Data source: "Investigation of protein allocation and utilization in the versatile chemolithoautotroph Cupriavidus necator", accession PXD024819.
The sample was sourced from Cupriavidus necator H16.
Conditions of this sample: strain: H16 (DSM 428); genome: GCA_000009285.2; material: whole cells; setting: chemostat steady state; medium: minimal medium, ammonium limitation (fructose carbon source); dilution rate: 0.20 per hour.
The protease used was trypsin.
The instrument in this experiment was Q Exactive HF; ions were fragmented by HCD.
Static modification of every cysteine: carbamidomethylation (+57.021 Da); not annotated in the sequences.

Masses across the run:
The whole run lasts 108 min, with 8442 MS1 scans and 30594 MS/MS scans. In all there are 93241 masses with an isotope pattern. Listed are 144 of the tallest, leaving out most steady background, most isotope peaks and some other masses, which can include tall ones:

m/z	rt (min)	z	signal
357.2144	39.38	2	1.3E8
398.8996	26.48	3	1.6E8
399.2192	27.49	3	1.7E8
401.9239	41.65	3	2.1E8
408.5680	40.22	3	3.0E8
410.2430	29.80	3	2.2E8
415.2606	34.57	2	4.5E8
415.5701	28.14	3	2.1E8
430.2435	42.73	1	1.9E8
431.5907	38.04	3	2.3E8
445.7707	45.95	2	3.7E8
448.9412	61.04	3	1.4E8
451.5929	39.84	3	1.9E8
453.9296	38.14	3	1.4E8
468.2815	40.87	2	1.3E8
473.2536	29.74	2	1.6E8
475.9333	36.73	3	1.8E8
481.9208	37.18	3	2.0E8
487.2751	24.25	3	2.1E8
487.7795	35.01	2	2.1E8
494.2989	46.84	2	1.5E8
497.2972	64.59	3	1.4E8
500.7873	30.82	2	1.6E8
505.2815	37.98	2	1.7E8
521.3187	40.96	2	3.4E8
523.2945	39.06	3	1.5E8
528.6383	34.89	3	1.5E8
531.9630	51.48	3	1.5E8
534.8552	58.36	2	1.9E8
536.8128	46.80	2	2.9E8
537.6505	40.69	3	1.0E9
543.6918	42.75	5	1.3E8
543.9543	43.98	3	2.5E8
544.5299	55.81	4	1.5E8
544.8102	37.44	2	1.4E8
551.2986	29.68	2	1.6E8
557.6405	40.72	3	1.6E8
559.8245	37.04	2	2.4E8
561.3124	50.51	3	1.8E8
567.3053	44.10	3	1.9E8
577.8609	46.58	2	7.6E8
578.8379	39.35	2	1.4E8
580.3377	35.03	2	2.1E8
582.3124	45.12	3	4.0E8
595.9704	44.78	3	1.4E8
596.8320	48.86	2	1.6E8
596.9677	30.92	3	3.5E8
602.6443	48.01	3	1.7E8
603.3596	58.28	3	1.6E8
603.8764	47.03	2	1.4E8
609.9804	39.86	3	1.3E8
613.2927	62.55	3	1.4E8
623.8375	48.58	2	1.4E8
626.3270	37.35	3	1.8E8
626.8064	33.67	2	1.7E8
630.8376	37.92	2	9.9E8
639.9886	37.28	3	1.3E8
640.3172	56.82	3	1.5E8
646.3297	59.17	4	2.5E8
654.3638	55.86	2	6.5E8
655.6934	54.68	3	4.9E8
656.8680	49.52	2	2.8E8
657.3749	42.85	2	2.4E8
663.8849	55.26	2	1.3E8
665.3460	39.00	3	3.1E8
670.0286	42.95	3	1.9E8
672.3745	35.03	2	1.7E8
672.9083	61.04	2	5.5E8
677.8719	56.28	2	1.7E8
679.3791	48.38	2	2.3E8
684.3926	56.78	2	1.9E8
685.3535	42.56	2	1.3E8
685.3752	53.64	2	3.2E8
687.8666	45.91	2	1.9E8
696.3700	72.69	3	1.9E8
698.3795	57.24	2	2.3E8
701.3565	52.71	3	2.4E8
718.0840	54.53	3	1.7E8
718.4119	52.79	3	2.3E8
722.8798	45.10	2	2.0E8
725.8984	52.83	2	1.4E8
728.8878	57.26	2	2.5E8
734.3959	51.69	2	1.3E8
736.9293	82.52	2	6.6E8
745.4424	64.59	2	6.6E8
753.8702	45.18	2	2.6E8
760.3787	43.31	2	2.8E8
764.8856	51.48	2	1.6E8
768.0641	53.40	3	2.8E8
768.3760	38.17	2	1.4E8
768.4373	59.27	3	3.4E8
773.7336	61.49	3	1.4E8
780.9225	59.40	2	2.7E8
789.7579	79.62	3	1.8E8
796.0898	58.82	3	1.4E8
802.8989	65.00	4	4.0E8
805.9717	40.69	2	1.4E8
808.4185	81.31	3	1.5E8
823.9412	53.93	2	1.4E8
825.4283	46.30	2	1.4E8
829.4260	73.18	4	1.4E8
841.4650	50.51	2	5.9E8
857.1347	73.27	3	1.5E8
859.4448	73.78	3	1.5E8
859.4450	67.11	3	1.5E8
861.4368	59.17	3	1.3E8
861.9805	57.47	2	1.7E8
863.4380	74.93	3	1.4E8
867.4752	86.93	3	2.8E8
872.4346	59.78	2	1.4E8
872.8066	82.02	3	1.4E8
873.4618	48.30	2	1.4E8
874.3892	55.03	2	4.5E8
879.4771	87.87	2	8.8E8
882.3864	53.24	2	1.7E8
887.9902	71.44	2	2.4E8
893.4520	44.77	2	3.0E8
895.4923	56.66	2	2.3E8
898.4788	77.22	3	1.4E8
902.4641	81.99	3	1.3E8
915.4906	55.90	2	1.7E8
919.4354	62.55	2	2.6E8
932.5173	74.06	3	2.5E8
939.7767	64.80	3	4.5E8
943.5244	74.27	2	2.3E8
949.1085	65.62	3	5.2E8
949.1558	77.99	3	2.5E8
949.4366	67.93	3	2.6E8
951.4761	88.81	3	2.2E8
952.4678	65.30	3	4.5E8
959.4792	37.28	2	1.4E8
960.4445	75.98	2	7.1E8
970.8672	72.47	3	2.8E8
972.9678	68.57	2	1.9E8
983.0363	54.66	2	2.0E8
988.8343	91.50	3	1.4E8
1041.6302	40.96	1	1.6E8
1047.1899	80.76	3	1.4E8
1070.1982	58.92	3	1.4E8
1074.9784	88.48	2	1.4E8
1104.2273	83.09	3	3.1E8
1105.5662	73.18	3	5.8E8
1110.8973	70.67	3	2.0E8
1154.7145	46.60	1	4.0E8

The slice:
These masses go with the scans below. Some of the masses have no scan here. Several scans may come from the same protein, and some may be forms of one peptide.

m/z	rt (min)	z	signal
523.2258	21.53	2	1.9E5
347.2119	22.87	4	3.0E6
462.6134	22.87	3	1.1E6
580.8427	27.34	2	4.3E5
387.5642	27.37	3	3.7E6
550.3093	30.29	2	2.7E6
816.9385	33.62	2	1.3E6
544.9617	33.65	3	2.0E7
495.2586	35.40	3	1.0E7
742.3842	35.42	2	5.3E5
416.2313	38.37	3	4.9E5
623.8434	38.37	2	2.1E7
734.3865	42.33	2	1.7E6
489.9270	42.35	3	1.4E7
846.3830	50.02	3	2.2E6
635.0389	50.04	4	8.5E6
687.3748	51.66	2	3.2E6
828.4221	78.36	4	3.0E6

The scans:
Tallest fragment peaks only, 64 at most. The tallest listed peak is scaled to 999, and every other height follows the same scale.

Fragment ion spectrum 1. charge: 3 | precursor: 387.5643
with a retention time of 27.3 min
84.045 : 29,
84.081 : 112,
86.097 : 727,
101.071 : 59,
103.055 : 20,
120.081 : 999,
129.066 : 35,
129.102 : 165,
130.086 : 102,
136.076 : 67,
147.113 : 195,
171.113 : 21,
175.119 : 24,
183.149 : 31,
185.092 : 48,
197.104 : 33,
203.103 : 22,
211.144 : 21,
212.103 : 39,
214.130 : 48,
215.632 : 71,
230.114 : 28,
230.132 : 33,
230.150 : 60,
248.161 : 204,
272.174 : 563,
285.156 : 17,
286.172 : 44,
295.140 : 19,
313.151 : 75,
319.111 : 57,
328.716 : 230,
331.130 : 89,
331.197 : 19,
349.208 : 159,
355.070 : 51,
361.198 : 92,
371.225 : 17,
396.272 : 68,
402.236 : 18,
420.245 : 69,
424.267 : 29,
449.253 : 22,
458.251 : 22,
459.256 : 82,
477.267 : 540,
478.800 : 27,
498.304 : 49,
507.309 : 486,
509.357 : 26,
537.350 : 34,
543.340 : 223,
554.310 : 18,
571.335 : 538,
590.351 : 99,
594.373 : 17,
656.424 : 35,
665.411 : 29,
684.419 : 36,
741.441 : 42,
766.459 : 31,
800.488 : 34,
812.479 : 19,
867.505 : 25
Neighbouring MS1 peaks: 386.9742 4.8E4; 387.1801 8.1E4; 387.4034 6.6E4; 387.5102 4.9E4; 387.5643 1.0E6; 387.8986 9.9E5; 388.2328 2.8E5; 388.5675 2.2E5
Assignment: FGRPLLGATTK
Confidence in the match: 99%
Next best: nothing close
Peak identities: 120.08 [immonium F], 86.10 [immonium L/I], 477.27 [y5], 571.34 [b5], 507.31 [y10²⁺], 543.34 [a5], 248.16 [y2], 147.11 [y1], 129.10 [y1-H2O], 349.21 [y3], 84.08 [immonium K-NH3], 130.09 [y1-NH3], 590.35 [y6], 361.20 [b3], 459.26 [y5-H2O], 420.25 [y4], 230.15 [y2-H2O], 101.07 [int(GA-CO)], 498.30 [y10-H2O²⁺], 214.13 [int(GR)], 185.09 [int(TT-H2O)], 286.17 [b5²⁺], 741.44 [b7], 212.10 [int(GAT-H2O)], 684.42 [b6], 129.07 [int(GA)], 656.42 [a6], 800.49 [y8], 230.13 [y5-H2O²⁺], 183.15 [int(PL-CO)], 424.27 [int(GRPL)], 230.11 [int(GAT)], 478.80 [y9²⁺], 203.10 [int(TT)], 458.25 [b4], 171.11 [int(LG)], 211.14 [int(PL)], 331.20 [y3-H2O], 812.48 [b8], 554.31 [b5-NH3], 402.24 [y4-H2O], 371.23 [b7²⁺]

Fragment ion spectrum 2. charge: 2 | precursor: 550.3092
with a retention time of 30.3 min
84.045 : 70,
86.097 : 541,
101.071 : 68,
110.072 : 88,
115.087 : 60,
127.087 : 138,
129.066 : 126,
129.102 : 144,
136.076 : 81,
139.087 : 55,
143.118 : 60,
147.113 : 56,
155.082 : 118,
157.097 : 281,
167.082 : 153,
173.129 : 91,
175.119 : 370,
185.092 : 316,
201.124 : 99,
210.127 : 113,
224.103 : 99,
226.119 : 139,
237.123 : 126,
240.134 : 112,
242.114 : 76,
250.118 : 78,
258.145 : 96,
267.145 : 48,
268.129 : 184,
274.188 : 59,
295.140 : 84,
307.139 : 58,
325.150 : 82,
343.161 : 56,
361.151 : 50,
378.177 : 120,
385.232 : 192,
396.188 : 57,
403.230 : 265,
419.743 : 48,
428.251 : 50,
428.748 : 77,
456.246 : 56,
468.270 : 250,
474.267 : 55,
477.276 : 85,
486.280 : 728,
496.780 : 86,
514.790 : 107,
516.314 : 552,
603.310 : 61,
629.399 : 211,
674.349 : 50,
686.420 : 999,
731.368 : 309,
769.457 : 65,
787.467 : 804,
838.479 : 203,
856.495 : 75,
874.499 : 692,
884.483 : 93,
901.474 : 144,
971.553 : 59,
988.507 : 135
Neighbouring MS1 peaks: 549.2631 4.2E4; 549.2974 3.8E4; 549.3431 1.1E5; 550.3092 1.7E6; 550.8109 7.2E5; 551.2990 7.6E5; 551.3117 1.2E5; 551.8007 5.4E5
Assignment: AGPSTGIIVER
Confidence in the match: 99%
Next best: nothing close
Peak identities: 686.42 [y6], 787.47 [y7], 486.28 [y9²⁺], 874.50 [y8], 516.31 [y4], 86.10 [immonium L/I], 175.12 [y1], 185.09 [int(PS)], 157.10 [int(PS-CO)], 403.23 [y3], 629.40 [y5], 385.23 [y7-H2O²⁺], 167.08 [int(PS-H2O)], 226.12 [b3], 127.09 [int(GP-CO)], 129.07 [b2], 155.08 [int(GP)], 514.79 [y10²⁺], 224.10 [int(GPS-H2O)], 477.28 [y9-H2O²⁺], 295.14 [b4-H2O], 428.75 [y8-H2O²⁺], 242.11 [int(GPS)], 856.50 [y8-H2O], 84.05 [immonium E-H2O], 101.07 [a2], 769.46 [y7-H2O], 971.55 [y9], 396.19 [b5-H2O], 456.25 [int(PSTGI)], 343.16 [int(GPST)]

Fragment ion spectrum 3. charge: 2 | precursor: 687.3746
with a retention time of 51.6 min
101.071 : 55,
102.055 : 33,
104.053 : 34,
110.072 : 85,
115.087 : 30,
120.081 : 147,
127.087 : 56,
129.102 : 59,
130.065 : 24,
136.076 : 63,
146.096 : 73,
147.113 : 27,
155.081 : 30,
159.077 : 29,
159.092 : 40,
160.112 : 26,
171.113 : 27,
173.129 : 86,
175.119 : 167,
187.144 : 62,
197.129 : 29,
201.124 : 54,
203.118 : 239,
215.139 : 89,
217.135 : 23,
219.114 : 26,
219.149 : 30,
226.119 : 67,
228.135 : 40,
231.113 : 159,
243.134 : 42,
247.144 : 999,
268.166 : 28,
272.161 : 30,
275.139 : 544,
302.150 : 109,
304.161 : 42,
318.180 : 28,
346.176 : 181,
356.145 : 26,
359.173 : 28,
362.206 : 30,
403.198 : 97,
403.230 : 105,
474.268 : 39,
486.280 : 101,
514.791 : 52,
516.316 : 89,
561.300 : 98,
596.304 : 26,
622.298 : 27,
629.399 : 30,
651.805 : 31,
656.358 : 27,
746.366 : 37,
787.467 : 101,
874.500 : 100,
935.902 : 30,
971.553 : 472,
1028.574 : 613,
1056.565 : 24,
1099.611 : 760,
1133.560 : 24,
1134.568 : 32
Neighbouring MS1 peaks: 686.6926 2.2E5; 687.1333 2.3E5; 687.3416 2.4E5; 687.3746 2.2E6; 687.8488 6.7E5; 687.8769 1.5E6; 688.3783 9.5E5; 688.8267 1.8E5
Compared with scan 2, this peptide measures about 274.13 Da heavier. The peaks in common include that scan's y3, y4, y5, y7, y8, y9, y9²⁺ and y10²⁺. Moved by the same mass: that scan's b2 to 403.20 (b4 here).
Assignment: (+26.02)-TFAGPSTGIIVER
Confidence in the match: 65%
Next best: anything else, probability 35%
Peak identities: 247.14 [a2], 1099.61 [y11], 1028.57 [y10], 275.14 [b2], 971.55 [y9], 346.18 [b3], 175.12 [y1], 120.08 [immonium F], 403.23 [y3], 787.47 [y7], 486.28 [y9²⁺], 874.50 [y8], 403.20 [b4], 516.32 [y4], 226.12 [int(AGP)], 127.09 [int(GP-CO)], 514.79 [y10²⁺], 304.16 [y2], 102.06 [immonium E], 155.08 [int(GP)], 629.40 [y5], 272.16 [int(TGI)], 159.08 [int(TG)], 318.18 [a3], 171.11 [int(GI)], 219.11 [int(FA)]

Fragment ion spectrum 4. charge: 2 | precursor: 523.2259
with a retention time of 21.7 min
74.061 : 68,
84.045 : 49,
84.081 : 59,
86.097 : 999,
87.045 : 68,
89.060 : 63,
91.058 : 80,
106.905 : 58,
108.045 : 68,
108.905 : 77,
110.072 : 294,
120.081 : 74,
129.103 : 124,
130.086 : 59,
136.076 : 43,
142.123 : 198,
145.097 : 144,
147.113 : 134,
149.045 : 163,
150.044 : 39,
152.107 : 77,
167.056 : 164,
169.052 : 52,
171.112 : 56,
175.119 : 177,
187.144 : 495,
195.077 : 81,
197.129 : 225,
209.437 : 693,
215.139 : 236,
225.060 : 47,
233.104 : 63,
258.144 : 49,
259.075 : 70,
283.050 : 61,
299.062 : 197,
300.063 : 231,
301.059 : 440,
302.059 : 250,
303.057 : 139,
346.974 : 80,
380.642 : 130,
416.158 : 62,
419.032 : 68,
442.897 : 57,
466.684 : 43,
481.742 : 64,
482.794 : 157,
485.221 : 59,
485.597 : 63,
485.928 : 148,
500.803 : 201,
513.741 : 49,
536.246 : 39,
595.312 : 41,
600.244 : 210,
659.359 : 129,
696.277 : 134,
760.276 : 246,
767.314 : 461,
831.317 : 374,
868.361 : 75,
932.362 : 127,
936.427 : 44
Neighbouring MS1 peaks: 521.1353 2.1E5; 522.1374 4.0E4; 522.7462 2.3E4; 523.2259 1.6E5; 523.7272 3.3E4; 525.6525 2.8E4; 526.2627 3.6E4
Assignment: LTACDM(+15.99)YR
Confidence in the match: 99%
Next best: nothing close
Peak identities: 86.10 [immonium L/I], 187.14 [a2], 767.31 [y6-CH4SO], 831.32 [y6], 760.28 [y5], 215.14 [b2], 197.13 [b2-H2O], 600.24 [y4], 175.12 [y1], 696.28 [y5-CH4SO], 380.64 [y5²⁺], 932.36 [y7], 868.36 [y7-CH4SO], 74.06 [immonium T], 416.16 [y6²⁺], 485.22 [y3], 466.68 [y7²⁺], 136.08 [immonium Y], 536.25 [y4-CH4SO]

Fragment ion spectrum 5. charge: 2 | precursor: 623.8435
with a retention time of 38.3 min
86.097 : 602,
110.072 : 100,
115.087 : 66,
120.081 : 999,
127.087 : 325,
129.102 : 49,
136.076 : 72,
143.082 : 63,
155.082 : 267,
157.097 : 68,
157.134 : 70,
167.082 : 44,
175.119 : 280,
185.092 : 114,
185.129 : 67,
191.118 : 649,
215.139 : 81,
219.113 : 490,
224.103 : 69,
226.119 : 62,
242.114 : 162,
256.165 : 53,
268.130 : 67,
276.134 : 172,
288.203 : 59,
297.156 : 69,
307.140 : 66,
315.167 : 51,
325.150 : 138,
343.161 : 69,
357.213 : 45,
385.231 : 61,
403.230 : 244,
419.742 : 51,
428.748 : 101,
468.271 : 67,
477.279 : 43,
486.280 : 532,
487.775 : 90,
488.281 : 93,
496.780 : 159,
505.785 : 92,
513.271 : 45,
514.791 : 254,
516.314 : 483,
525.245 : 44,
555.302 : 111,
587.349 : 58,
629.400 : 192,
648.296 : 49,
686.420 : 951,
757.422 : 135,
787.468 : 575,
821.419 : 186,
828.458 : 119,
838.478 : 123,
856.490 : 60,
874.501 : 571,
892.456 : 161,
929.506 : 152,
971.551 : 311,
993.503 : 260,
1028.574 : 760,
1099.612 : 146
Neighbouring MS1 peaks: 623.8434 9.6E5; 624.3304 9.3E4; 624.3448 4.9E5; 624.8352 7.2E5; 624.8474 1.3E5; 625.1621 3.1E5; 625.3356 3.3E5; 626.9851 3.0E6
Compared with scan 2, the neutral mass is about 147.07 Da heavier. Shared peaks include that scan's y4, y5, y6, y7, y8, y9, y9²⁺ and y10²⁺. Shifted by that mass: scan 2's b2 to 276.13 (b3 here).
Assignment: FAGPSTGIIVER
Confidence in the match: 99%
Next best: nothing close
Peak identities: 120.08 [immonium F], 686.42 [y6], 1028.57 [y10], 191.12 [a2], 86.10 [immonium L/I], 787.47 [y7], 874.50 [y8], 486.28 [y9²⁺], 219.11 [b2], 516.31 [y4], 127.09 [int(GP-CO)], 971.55 [y9], 175.12 [y1], 155.08 [int(GP)], 514.79 [y10²⁺], 403.23 [y3], 629.40 [y5], 276.13 [b3], 242.11 [int(GPS)], 1099.61 [y11], 185.09 [int(PS)], 428.75 [y8-H2O²⁺], 505.79 [y10-H2O²⁺], 343.16 [int(GPST)], 224.10 [int(GPS-H2O)], 157.10 [int(PS-CO)], 226.12 [int(AGP)], 385.23 [y7-H2O²⁺], 856.49 [y8-H2O], 167.08 [int(PS-H2O)], 477.28 [y9-H2O²⁺]

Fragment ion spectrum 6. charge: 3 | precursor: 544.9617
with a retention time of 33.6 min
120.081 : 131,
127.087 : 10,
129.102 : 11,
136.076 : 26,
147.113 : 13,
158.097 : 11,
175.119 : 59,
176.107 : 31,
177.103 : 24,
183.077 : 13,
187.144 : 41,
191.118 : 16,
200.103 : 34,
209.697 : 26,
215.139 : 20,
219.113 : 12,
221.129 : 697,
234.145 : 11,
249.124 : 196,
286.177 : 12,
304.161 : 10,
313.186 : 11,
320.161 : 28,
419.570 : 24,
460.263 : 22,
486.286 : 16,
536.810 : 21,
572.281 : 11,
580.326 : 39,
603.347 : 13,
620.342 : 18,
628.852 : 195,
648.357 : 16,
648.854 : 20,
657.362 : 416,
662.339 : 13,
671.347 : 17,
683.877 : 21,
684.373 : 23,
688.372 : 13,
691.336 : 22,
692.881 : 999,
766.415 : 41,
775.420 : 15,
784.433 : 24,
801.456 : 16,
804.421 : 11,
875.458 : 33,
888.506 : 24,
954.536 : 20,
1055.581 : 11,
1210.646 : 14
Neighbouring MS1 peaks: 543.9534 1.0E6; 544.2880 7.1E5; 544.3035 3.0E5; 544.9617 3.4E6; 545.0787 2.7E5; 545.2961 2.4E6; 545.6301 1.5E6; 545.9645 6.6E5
Assignment: TFAGPSTGIIVERER
Confidence in the match: 99%
Next best: nothing close
Peak identities: 692.88 [y13²⁺], 221.13 [a2], 657.36 [y12²⁺], 249.12 [b2], 628.85 [y11²⁺], 120.08 [immonium F], 175.12 [y1], 766.42 [y14²⁺], 580.33 [y10²⁺], 320.16 [b3], 784.43 [y6-NH3], 684.37 [y13-NH3²⁺], 460.26 [y3], 683.88 [y13-H2O²⁺], 536.81 [y9²⁺], 954.54 [y8-NH3], 648.85 [y12-NH3²⁺], 620.34 [y11-NH3²⁺], 671.35 [y5-NH3], 191.12 [int(FA-CO)], 648.36 [y12-H2O²⁺], 486.29 [y8²⁺], 801.46 [y6], 688.37 [y5], 219.11 [int(FA)], 572.28 [y4-NH3], 1055.58 [y9-NH3], 304.16 [y2]
Probable co-eluting peptide: TIALGSSDGLR (2+), giving 215.14 [b2], 286.18 [b3], 691.34 [y7], 804.42 [y8], 875.46 [y9]

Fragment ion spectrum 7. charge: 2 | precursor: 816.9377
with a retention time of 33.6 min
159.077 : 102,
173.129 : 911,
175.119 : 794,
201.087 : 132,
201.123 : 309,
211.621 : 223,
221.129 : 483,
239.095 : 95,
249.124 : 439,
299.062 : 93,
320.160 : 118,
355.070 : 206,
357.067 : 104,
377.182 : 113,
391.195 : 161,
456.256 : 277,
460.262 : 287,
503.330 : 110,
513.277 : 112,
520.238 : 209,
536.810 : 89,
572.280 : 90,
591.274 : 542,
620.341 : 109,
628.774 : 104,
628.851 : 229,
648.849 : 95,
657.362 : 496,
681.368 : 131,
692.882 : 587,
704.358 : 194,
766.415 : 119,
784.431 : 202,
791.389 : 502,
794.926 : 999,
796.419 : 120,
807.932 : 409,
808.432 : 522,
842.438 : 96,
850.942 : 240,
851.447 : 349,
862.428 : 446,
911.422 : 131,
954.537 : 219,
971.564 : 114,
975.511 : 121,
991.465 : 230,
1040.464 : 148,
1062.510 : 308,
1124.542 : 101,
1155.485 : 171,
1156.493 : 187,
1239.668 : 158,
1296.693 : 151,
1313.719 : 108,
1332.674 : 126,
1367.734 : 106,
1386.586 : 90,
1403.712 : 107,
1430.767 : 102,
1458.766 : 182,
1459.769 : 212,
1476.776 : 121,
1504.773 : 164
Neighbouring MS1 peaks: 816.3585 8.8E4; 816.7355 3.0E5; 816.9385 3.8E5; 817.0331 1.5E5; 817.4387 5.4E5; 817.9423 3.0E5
The same neutral mass as scan 6, in a different charge state and at about the same time. Shared peaks include that scan's b3, y1, y3, y9²⁺, y11²⁺, y12²⁺, y13²⁺ and y14²⁺.
Assignment: TFAGPSTGIIVERER
Confidence in the match: 99%
Next best: nothing close
Peak identities: 175.12 [y1], 692.88 [y13²⁺], 808.43 [precursor-NH3²⁺], 657.36 [y12²⁺], 221.13 [a2], 249.12 [b2], 807.93 [precursor-H2O²⁺], 460.26 [y3], 628.85 [y11²⁺], 954.54 [y8-NH3], 1459.77 [b14+i], 784.43 [y6-NH3], 1458.77 [b14], 1239.67 [y11-NH3], 1296.69 [y12-NH3], 766.42 [y14²⁺], 320.16 [b3], 971.56 [y8], 377.18 [b4], 620.34 [y11-NH3²⁺], 1313.72 [y12], 1367.73 [y13-NH3], 159.08 [int(TG)], 1430.77 [a14], 648.85 [y12-NH3²⁺], 572.28 [y4-NH3], 536.81 [y9²⁺]
Probable co-eluting peptide: TVSASDGEPVTASGNVEDIDSIRK (3+), giving 201.12 [b2], 503.33 [y4], 975.51 [y8], 1332.67 [y12], 1403.71 [y13]

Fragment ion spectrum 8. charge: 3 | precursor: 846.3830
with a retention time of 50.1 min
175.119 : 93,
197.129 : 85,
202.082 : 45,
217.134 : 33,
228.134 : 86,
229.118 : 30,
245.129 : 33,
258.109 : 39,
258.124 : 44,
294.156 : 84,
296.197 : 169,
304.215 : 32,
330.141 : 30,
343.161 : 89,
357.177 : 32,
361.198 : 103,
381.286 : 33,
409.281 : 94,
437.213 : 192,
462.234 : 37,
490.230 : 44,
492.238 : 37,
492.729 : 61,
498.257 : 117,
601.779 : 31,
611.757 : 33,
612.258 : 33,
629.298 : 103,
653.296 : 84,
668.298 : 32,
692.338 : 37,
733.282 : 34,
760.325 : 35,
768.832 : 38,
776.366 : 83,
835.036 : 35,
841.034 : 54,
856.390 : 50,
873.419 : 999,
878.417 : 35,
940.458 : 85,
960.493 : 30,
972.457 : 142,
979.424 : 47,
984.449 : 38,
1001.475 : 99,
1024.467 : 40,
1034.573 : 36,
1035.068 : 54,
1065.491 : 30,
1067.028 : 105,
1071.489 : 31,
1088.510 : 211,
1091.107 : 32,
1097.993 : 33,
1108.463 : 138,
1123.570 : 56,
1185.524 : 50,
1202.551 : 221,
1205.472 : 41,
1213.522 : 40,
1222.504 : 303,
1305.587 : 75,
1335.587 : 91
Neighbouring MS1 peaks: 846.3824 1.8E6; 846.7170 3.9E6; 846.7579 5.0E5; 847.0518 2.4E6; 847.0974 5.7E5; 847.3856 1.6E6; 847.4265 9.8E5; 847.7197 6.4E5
Assignment: GGLDFMKDDENINSQPFMHWR
Confidence in the match: 99%
Next best: nothing close
Peak identities: 873.42 [y6], 1222.50 [b11], 1202.55 [y9], 1088.51 [y8], 437.21 [y6²⁺], 1108.46 [b10], 498.26 [y3], 361.20 [y2], 629.30 [y4], 1001.48 [y7], 175.12 [y1], 1335.59 [b12], 343.16 [b4], 228.13 [b3], 776.37 [y5], 492.73 [y7-NH3²⁺], 856.39 [y6-NH3], 1185.52 [y9-NH3], 979.42 [b9], 202.08 [int(NS)], 490.23 [b5], 1205.47 [b11-NH3], 1024.47 [y16²⁺], 768.83 [b14²⁺], 984.45 [y7-NH3], 462.23 [a5], 760.33 [b14-NH3²⁺], 612.26 [b11²⁺+i], 1097.99 [y17²⁺], 217.13 [int(PF-CO)], 611.76 [b11²⁺], 245.13 [int(PF)], 357.18 [int(ENI)], 668.30 [b12²⁺], 601.78 [y9²⁺], 1071.49 [y8-NH3], 229.12 [int(LD)], 330.14 [int(NSQ)]

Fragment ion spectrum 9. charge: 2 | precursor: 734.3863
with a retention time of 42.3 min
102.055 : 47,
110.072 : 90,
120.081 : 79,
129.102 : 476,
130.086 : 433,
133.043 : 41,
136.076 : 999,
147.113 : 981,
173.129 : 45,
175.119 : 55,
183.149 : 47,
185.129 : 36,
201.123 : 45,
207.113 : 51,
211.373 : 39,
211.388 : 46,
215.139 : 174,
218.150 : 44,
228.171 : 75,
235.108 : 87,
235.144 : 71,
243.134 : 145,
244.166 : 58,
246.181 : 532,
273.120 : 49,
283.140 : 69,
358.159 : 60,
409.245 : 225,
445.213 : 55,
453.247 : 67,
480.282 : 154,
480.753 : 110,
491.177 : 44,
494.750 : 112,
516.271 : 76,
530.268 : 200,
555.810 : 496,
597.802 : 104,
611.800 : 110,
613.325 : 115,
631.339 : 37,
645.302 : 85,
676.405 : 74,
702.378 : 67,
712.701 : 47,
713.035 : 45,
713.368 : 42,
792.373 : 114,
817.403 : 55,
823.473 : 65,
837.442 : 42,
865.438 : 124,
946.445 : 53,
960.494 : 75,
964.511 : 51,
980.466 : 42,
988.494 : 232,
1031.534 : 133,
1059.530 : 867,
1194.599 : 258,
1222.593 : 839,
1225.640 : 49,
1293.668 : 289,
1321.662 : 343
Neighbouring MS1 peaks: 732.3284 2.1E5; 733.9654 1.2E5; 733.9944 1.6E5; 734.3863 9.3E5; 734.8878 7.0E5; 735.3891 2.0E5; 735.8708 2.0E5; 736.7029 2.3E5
Assignment: LEDMRFPVAYVK
Confidence in the match: 99%
Next best: nothing close
Peak identities: 136.08 [immonium Y], 147.11 [y1], 1059.53 [b9], 1222.59 [b10], 246.18 [y2], 555.81 [y9²⁺], 129.10 [y1-H2O], 130.09 [y1-NH3], 1321.66 [b11], 1293.67 [a11], 1194.60 [a10], 988.49 [b8], 409.25 [y3], 530.27 [b9²⁺], 215.14 [a2], 480.28 [y4], 243.13 [b2], 1031.53 [a9], 613.33 [y10²⁺], 792.37 [b6], 494.75 [b8²⁺], 611.80 [b10²⁺], 235.11 [int(AY)], 645.30 [b5], 120.08 [immonium F], 228.17 [y2-H2O], 960.49 [a8], 676.41 [y6], 823.47 [y7], 358.16 [b3], 445.21 [b7²⁺], 207.11 [int(AY-CO)], 1225.64 [y10], 102.06 [immonium E]

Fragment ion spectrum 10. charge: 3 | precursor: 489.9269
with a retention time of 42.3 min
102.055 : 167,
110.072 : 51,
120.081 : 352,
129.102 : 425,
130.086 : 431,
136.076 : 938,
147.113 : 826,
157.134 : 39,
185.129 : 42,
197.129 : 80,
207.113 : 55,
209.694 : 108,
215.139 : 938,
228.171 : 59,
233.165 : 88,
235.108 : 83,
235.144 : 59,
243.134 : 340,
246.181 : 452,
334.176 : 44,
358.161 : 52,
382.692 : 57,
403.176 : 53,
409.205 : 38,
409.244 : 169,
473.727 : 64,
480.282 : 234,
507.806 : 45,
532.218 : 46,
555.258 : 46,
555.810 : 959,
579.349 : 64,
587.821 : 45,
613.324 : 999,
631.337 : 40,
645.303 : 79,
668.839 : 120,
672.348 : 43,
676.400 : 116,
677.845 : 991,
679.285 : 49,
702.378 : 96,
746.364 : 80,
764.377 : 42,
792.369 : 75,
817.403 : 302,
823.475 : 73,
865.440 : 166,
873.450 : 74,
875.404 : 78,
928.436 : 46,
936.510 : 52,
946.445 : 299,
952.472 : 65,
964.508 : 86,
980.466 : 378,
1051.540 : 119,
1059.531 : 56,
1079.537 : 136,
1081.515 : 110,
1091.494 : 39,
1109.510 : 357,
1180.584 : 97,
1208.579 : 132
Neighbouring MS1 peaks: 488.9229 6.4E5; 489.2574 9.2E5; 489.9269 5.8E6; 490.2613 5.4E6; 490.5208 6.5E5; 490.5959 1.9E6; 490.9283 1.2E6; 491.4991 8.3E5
Same neutral mass as scan 9, in a different charge state and at about the same time. The peaks in common include scan 9's y1, y2, y3, y4, y6, y7, y9²⁺ and y10²⁺.
Assignment: LEDMRFPVAYVK
Confidence in the match: 99%
Next best: nothing close
Peak identities: 613.32 [y10²⁺], 677.85 [y11²⁺], 555.81 [y9²⁺], 215.14 [a2], 136.08 [immonium Y], 147.11 [y1], 246.18 [y2], 130.09 [y1-NH3], 129.10 [y1-H2O], 120.08 [immonium F], 243.13 [b2], 480.28 [y4], 409.24 [y3], 102.06 [immonium E], 668.84 [y11-H2O²⁺], 676.40 [y6], 235.11 [int(AY)], 197.13 [int(PV)], 645.30 [b5], 792.37 [b6], 823.48 [y7], 579.35 [y5], 228.17 [y2-H2O], 1059.53 [b9], 207.11 [int(AY-CO)], 403.18 [int(DMR)], 358.16 [b3], 532.22 [int(EDMR)], 334.18 [int(VAY)], 764.38 [a6]

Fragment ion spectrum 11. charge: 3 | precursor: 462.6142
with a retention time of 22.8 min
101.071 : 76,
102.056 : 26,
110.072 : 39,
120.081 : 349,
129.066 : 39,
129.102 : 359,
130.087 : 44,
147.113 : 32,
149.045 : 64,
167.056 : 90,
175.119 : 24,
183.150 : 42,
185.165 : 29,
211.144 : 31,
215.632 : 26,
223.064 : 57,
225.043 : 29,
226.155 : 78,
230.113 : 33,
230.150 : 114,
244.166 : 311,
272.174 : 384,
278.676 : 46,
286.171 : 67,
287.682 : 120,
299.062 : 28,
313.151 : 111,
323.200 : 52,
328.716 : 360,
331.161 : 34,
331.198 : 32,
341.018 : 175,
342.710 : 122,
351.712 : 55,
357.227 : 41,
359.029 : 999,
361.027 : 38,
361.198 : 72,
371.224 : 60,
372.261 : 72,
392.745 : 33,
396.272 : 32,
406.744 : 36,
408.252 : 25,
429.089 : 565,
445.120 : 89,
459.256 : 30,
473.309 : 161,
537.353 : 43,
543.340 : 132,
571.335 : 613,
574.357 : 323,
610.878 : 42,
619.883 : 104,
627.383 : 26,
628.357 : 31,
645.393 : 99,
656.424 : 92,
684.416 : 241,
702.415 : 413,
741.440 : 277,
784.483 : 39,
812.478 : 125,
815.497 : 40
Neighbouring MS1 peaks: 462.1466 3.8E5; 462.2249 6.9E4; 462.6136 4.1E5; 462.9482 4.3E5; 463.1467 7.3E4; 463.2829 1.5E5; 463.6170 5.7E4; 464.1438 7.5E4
Compared with scan 1, the neutral mass is about 225.15 Da heavier. The peaks in common include that scan's b3, b5, b5²⁺, b6, b7, b7²⁺, b8 and y1. Moved by the same mass: that scan's y2 to 473.31 (y4 here), y3 to 574.36 (y5 here), y4 to 645.39 (y6 here), y5 to 702.42 (y7 here), y6 to 815.50 (y8 here).
Assignment: FGRPLLGATTKPK
Confidence in the match: 99%
Next best: nothing close
Peak identities: 571.34 [b5], 702.42 [y7], 129.10 [y1-H2O], 120.08 [immonium F], 574.36 [y5], 244.17 [y2], 741.44 [b7], 684.42 [b6], 473.31 [y4], 543.34 [a5], 812.48 [b8], 342.71 [b6²⁺], 287.68 [y5²⁺], 230.15 [int(TK)], 619.88 [y12²⁺], 645.39 [y6], 656.42 [a6], 226.16 [y2-H2O], 101.07 [int(GA-CO)], 361.20 [b3], 372.26 [y3], 286.17 [b5²⁺], 371.22 [b7²⁺], 351.71 [y7²⁺], 323.20 [y6²⁺], 278.68 [y5-H2O²⁺], 130.09 [y1-NH3], 183.15 [int(PL-CO)], 610.88 [y12-H2O²⁺], 815.50 [y8], 784.48 [a8], 129.07 [int(GA)], 406.74 [b8²⁺], 331.16 [int(GATT)], 230.11 [int(GAT)], 147.11 [y1], 331.20 [int(TTK)], 211.14 [int(PL)], 627.38 [y6-H2O], 408.25 [y8²⁺]

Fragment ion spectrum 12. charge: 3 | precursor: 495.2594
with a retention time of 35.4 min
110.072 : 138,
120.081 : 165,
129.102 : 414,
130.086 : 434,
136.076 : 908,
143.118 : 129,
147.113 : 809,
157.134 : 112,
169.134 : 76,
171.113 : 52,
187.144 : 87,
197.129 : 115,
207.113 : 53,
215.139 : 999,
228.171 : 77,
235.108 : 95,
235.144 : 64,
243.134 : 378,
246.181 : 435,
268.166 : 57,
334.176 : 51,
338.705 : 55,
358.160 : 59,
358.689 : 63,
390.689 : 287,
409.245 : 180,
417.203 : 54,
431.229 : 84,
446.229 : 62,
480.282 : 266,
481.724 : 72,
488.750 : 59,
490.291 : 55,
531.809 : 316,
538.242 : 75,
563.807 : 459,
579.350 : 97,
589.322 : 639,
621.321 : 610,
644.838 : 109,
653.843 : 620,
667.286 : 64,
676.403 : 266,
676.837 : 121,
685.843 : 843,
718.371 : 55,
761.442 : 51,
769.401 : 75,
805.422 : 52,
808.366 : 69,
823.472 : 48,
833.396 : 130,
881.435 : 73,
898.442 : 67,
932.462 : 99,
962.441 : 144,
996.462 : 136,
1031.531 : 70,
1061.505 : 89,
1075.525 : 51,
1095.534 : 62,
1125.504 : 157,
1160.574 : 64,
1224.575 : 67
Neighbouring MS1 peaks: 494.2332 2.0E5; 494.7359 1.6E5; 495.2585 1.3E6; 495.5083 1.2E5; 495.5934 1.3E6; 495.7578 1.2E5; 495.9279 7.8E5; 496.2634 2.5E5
Relative to scan 10, the neutral mass is about 16.00 Da heavier. Recurring here: that scan's b3, y1, y2, y3, y4, y5, y6 and y7. Shifted by that mass, divided by the ion's charge: that scan's b6 to 808.37, b9 to 1075.53, y9²⁺ to 563.81, y10²⁺ to 621.32, y11²⁺ to 685.84.
Assignment: LEDM(+15.99)RFPVAYVK
Confidence in the match: 99%
Next best: nothing close
Peak identities: 215.14 [a2], 136.08 [immonium Y], 685.84 [y11²⁺], 147.11 [y1], 589.32 [y10-CH4SO²⁺], 653.84 [y11-CH4SO²⁺], 621.32 [y10²⁺], 563.81 [y9²⁺], 246.18 [y2], 130.09 [y1-NH3], 129.10 [y1-H2O], 243.13 [b2], 531.81 [y9-CH4SO²⁺], 676.40 [y6], 480.28 [y4], 409.25 [y3], 120.08 [immonium F], 143.12 [int(VA-CO)], 676.84 [y11-H2O²⁺], 197.13 [int(PV)], 579.35 [y5], 235.11 [int(AY)], 431.23 [int(PVAY)], 228.17 [y2-H2O], 169.13 [int(PV-CO)], 808.37 [b6], 358.16 [b3], 268.17 [int(PVA)], 338.71 [y6²⁺], 490.29 [y8²⁺], 207.11 [int(AY-CO)], 171.11 [int(VA)], 334.18 [int(VAY)], 1075.53 [b9], 823.47 [y7]

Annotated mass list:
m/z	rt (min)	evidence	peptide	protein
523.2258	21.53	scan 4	LTACDM(+15.99)YR	cbbL1 (or a close relative)
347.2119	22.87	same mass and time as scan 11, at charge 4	FGRPLLGATTKPK	cbbL1 (or a close relative)
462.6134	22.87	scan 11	FGRPLLGATTKPK	cbbL1 (or a close relative)
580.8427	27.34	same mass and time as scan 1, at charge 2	FGRPLLGATTK	cbbL1 (or a close relative)
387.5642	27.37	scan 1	FGRPLLGATTK	cbbL1 (or a close relative)
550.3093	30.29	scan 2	AGPSTGIIVER	cbbL1 (or a close relative)
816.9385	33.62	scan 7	TFAGPSTGIIVERER	cbbL1 (or a close relative)
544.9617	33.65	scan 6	TFAGPSTGIIVERER	cbbL1 (or a close relative)
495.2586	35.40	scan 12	LEDM(+15.99)RFPVAYVK	cbbL1 (or a close relative)
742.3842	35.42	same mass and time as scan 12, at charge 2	LEDM(+15.99)RFPVAYVK	cbbL1 (or a close relative)
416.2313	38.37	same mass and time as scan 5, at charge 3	FAGPSTGIIVER	cbbL1 (or a close relative)
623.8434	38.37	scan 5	FAGPSTGIIVER	cbbL1 (or a close relative)
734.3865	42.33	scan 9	LEDMRFPVAYVK	cbbL1 (or a close relative)
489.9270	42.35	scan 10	LEDMRFPVAYVK	cbbL1 (or a close relative)
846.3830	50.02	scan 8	GGLDFMKDDENINSQPFMHWR	cbbL1 (or a close relative)
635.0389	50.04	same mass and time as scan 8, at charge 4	GGLDFMKDDENINSQPFMHWR	cbbL1 (or a close relative)
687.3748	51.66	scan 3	(+26.02)-TFAGPSTGIIVER (uncertain)	cbbL1 (or a close relative), if the peptide is right
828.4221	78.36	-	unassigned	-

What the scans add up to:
- Scans 1, 2, 4, 5, 6, 7, 8, 9, 10, 11 and 12: 8 peptides of Ribulose bisphosphate carboxylase large chain, chromosomal (cbbL1, Q0K1E0). These scans cover residues 77-84, 138-164, 168-180 and 198-218 of its 486 residues. Each could also come from a close relative. Scan 3 may belong here too.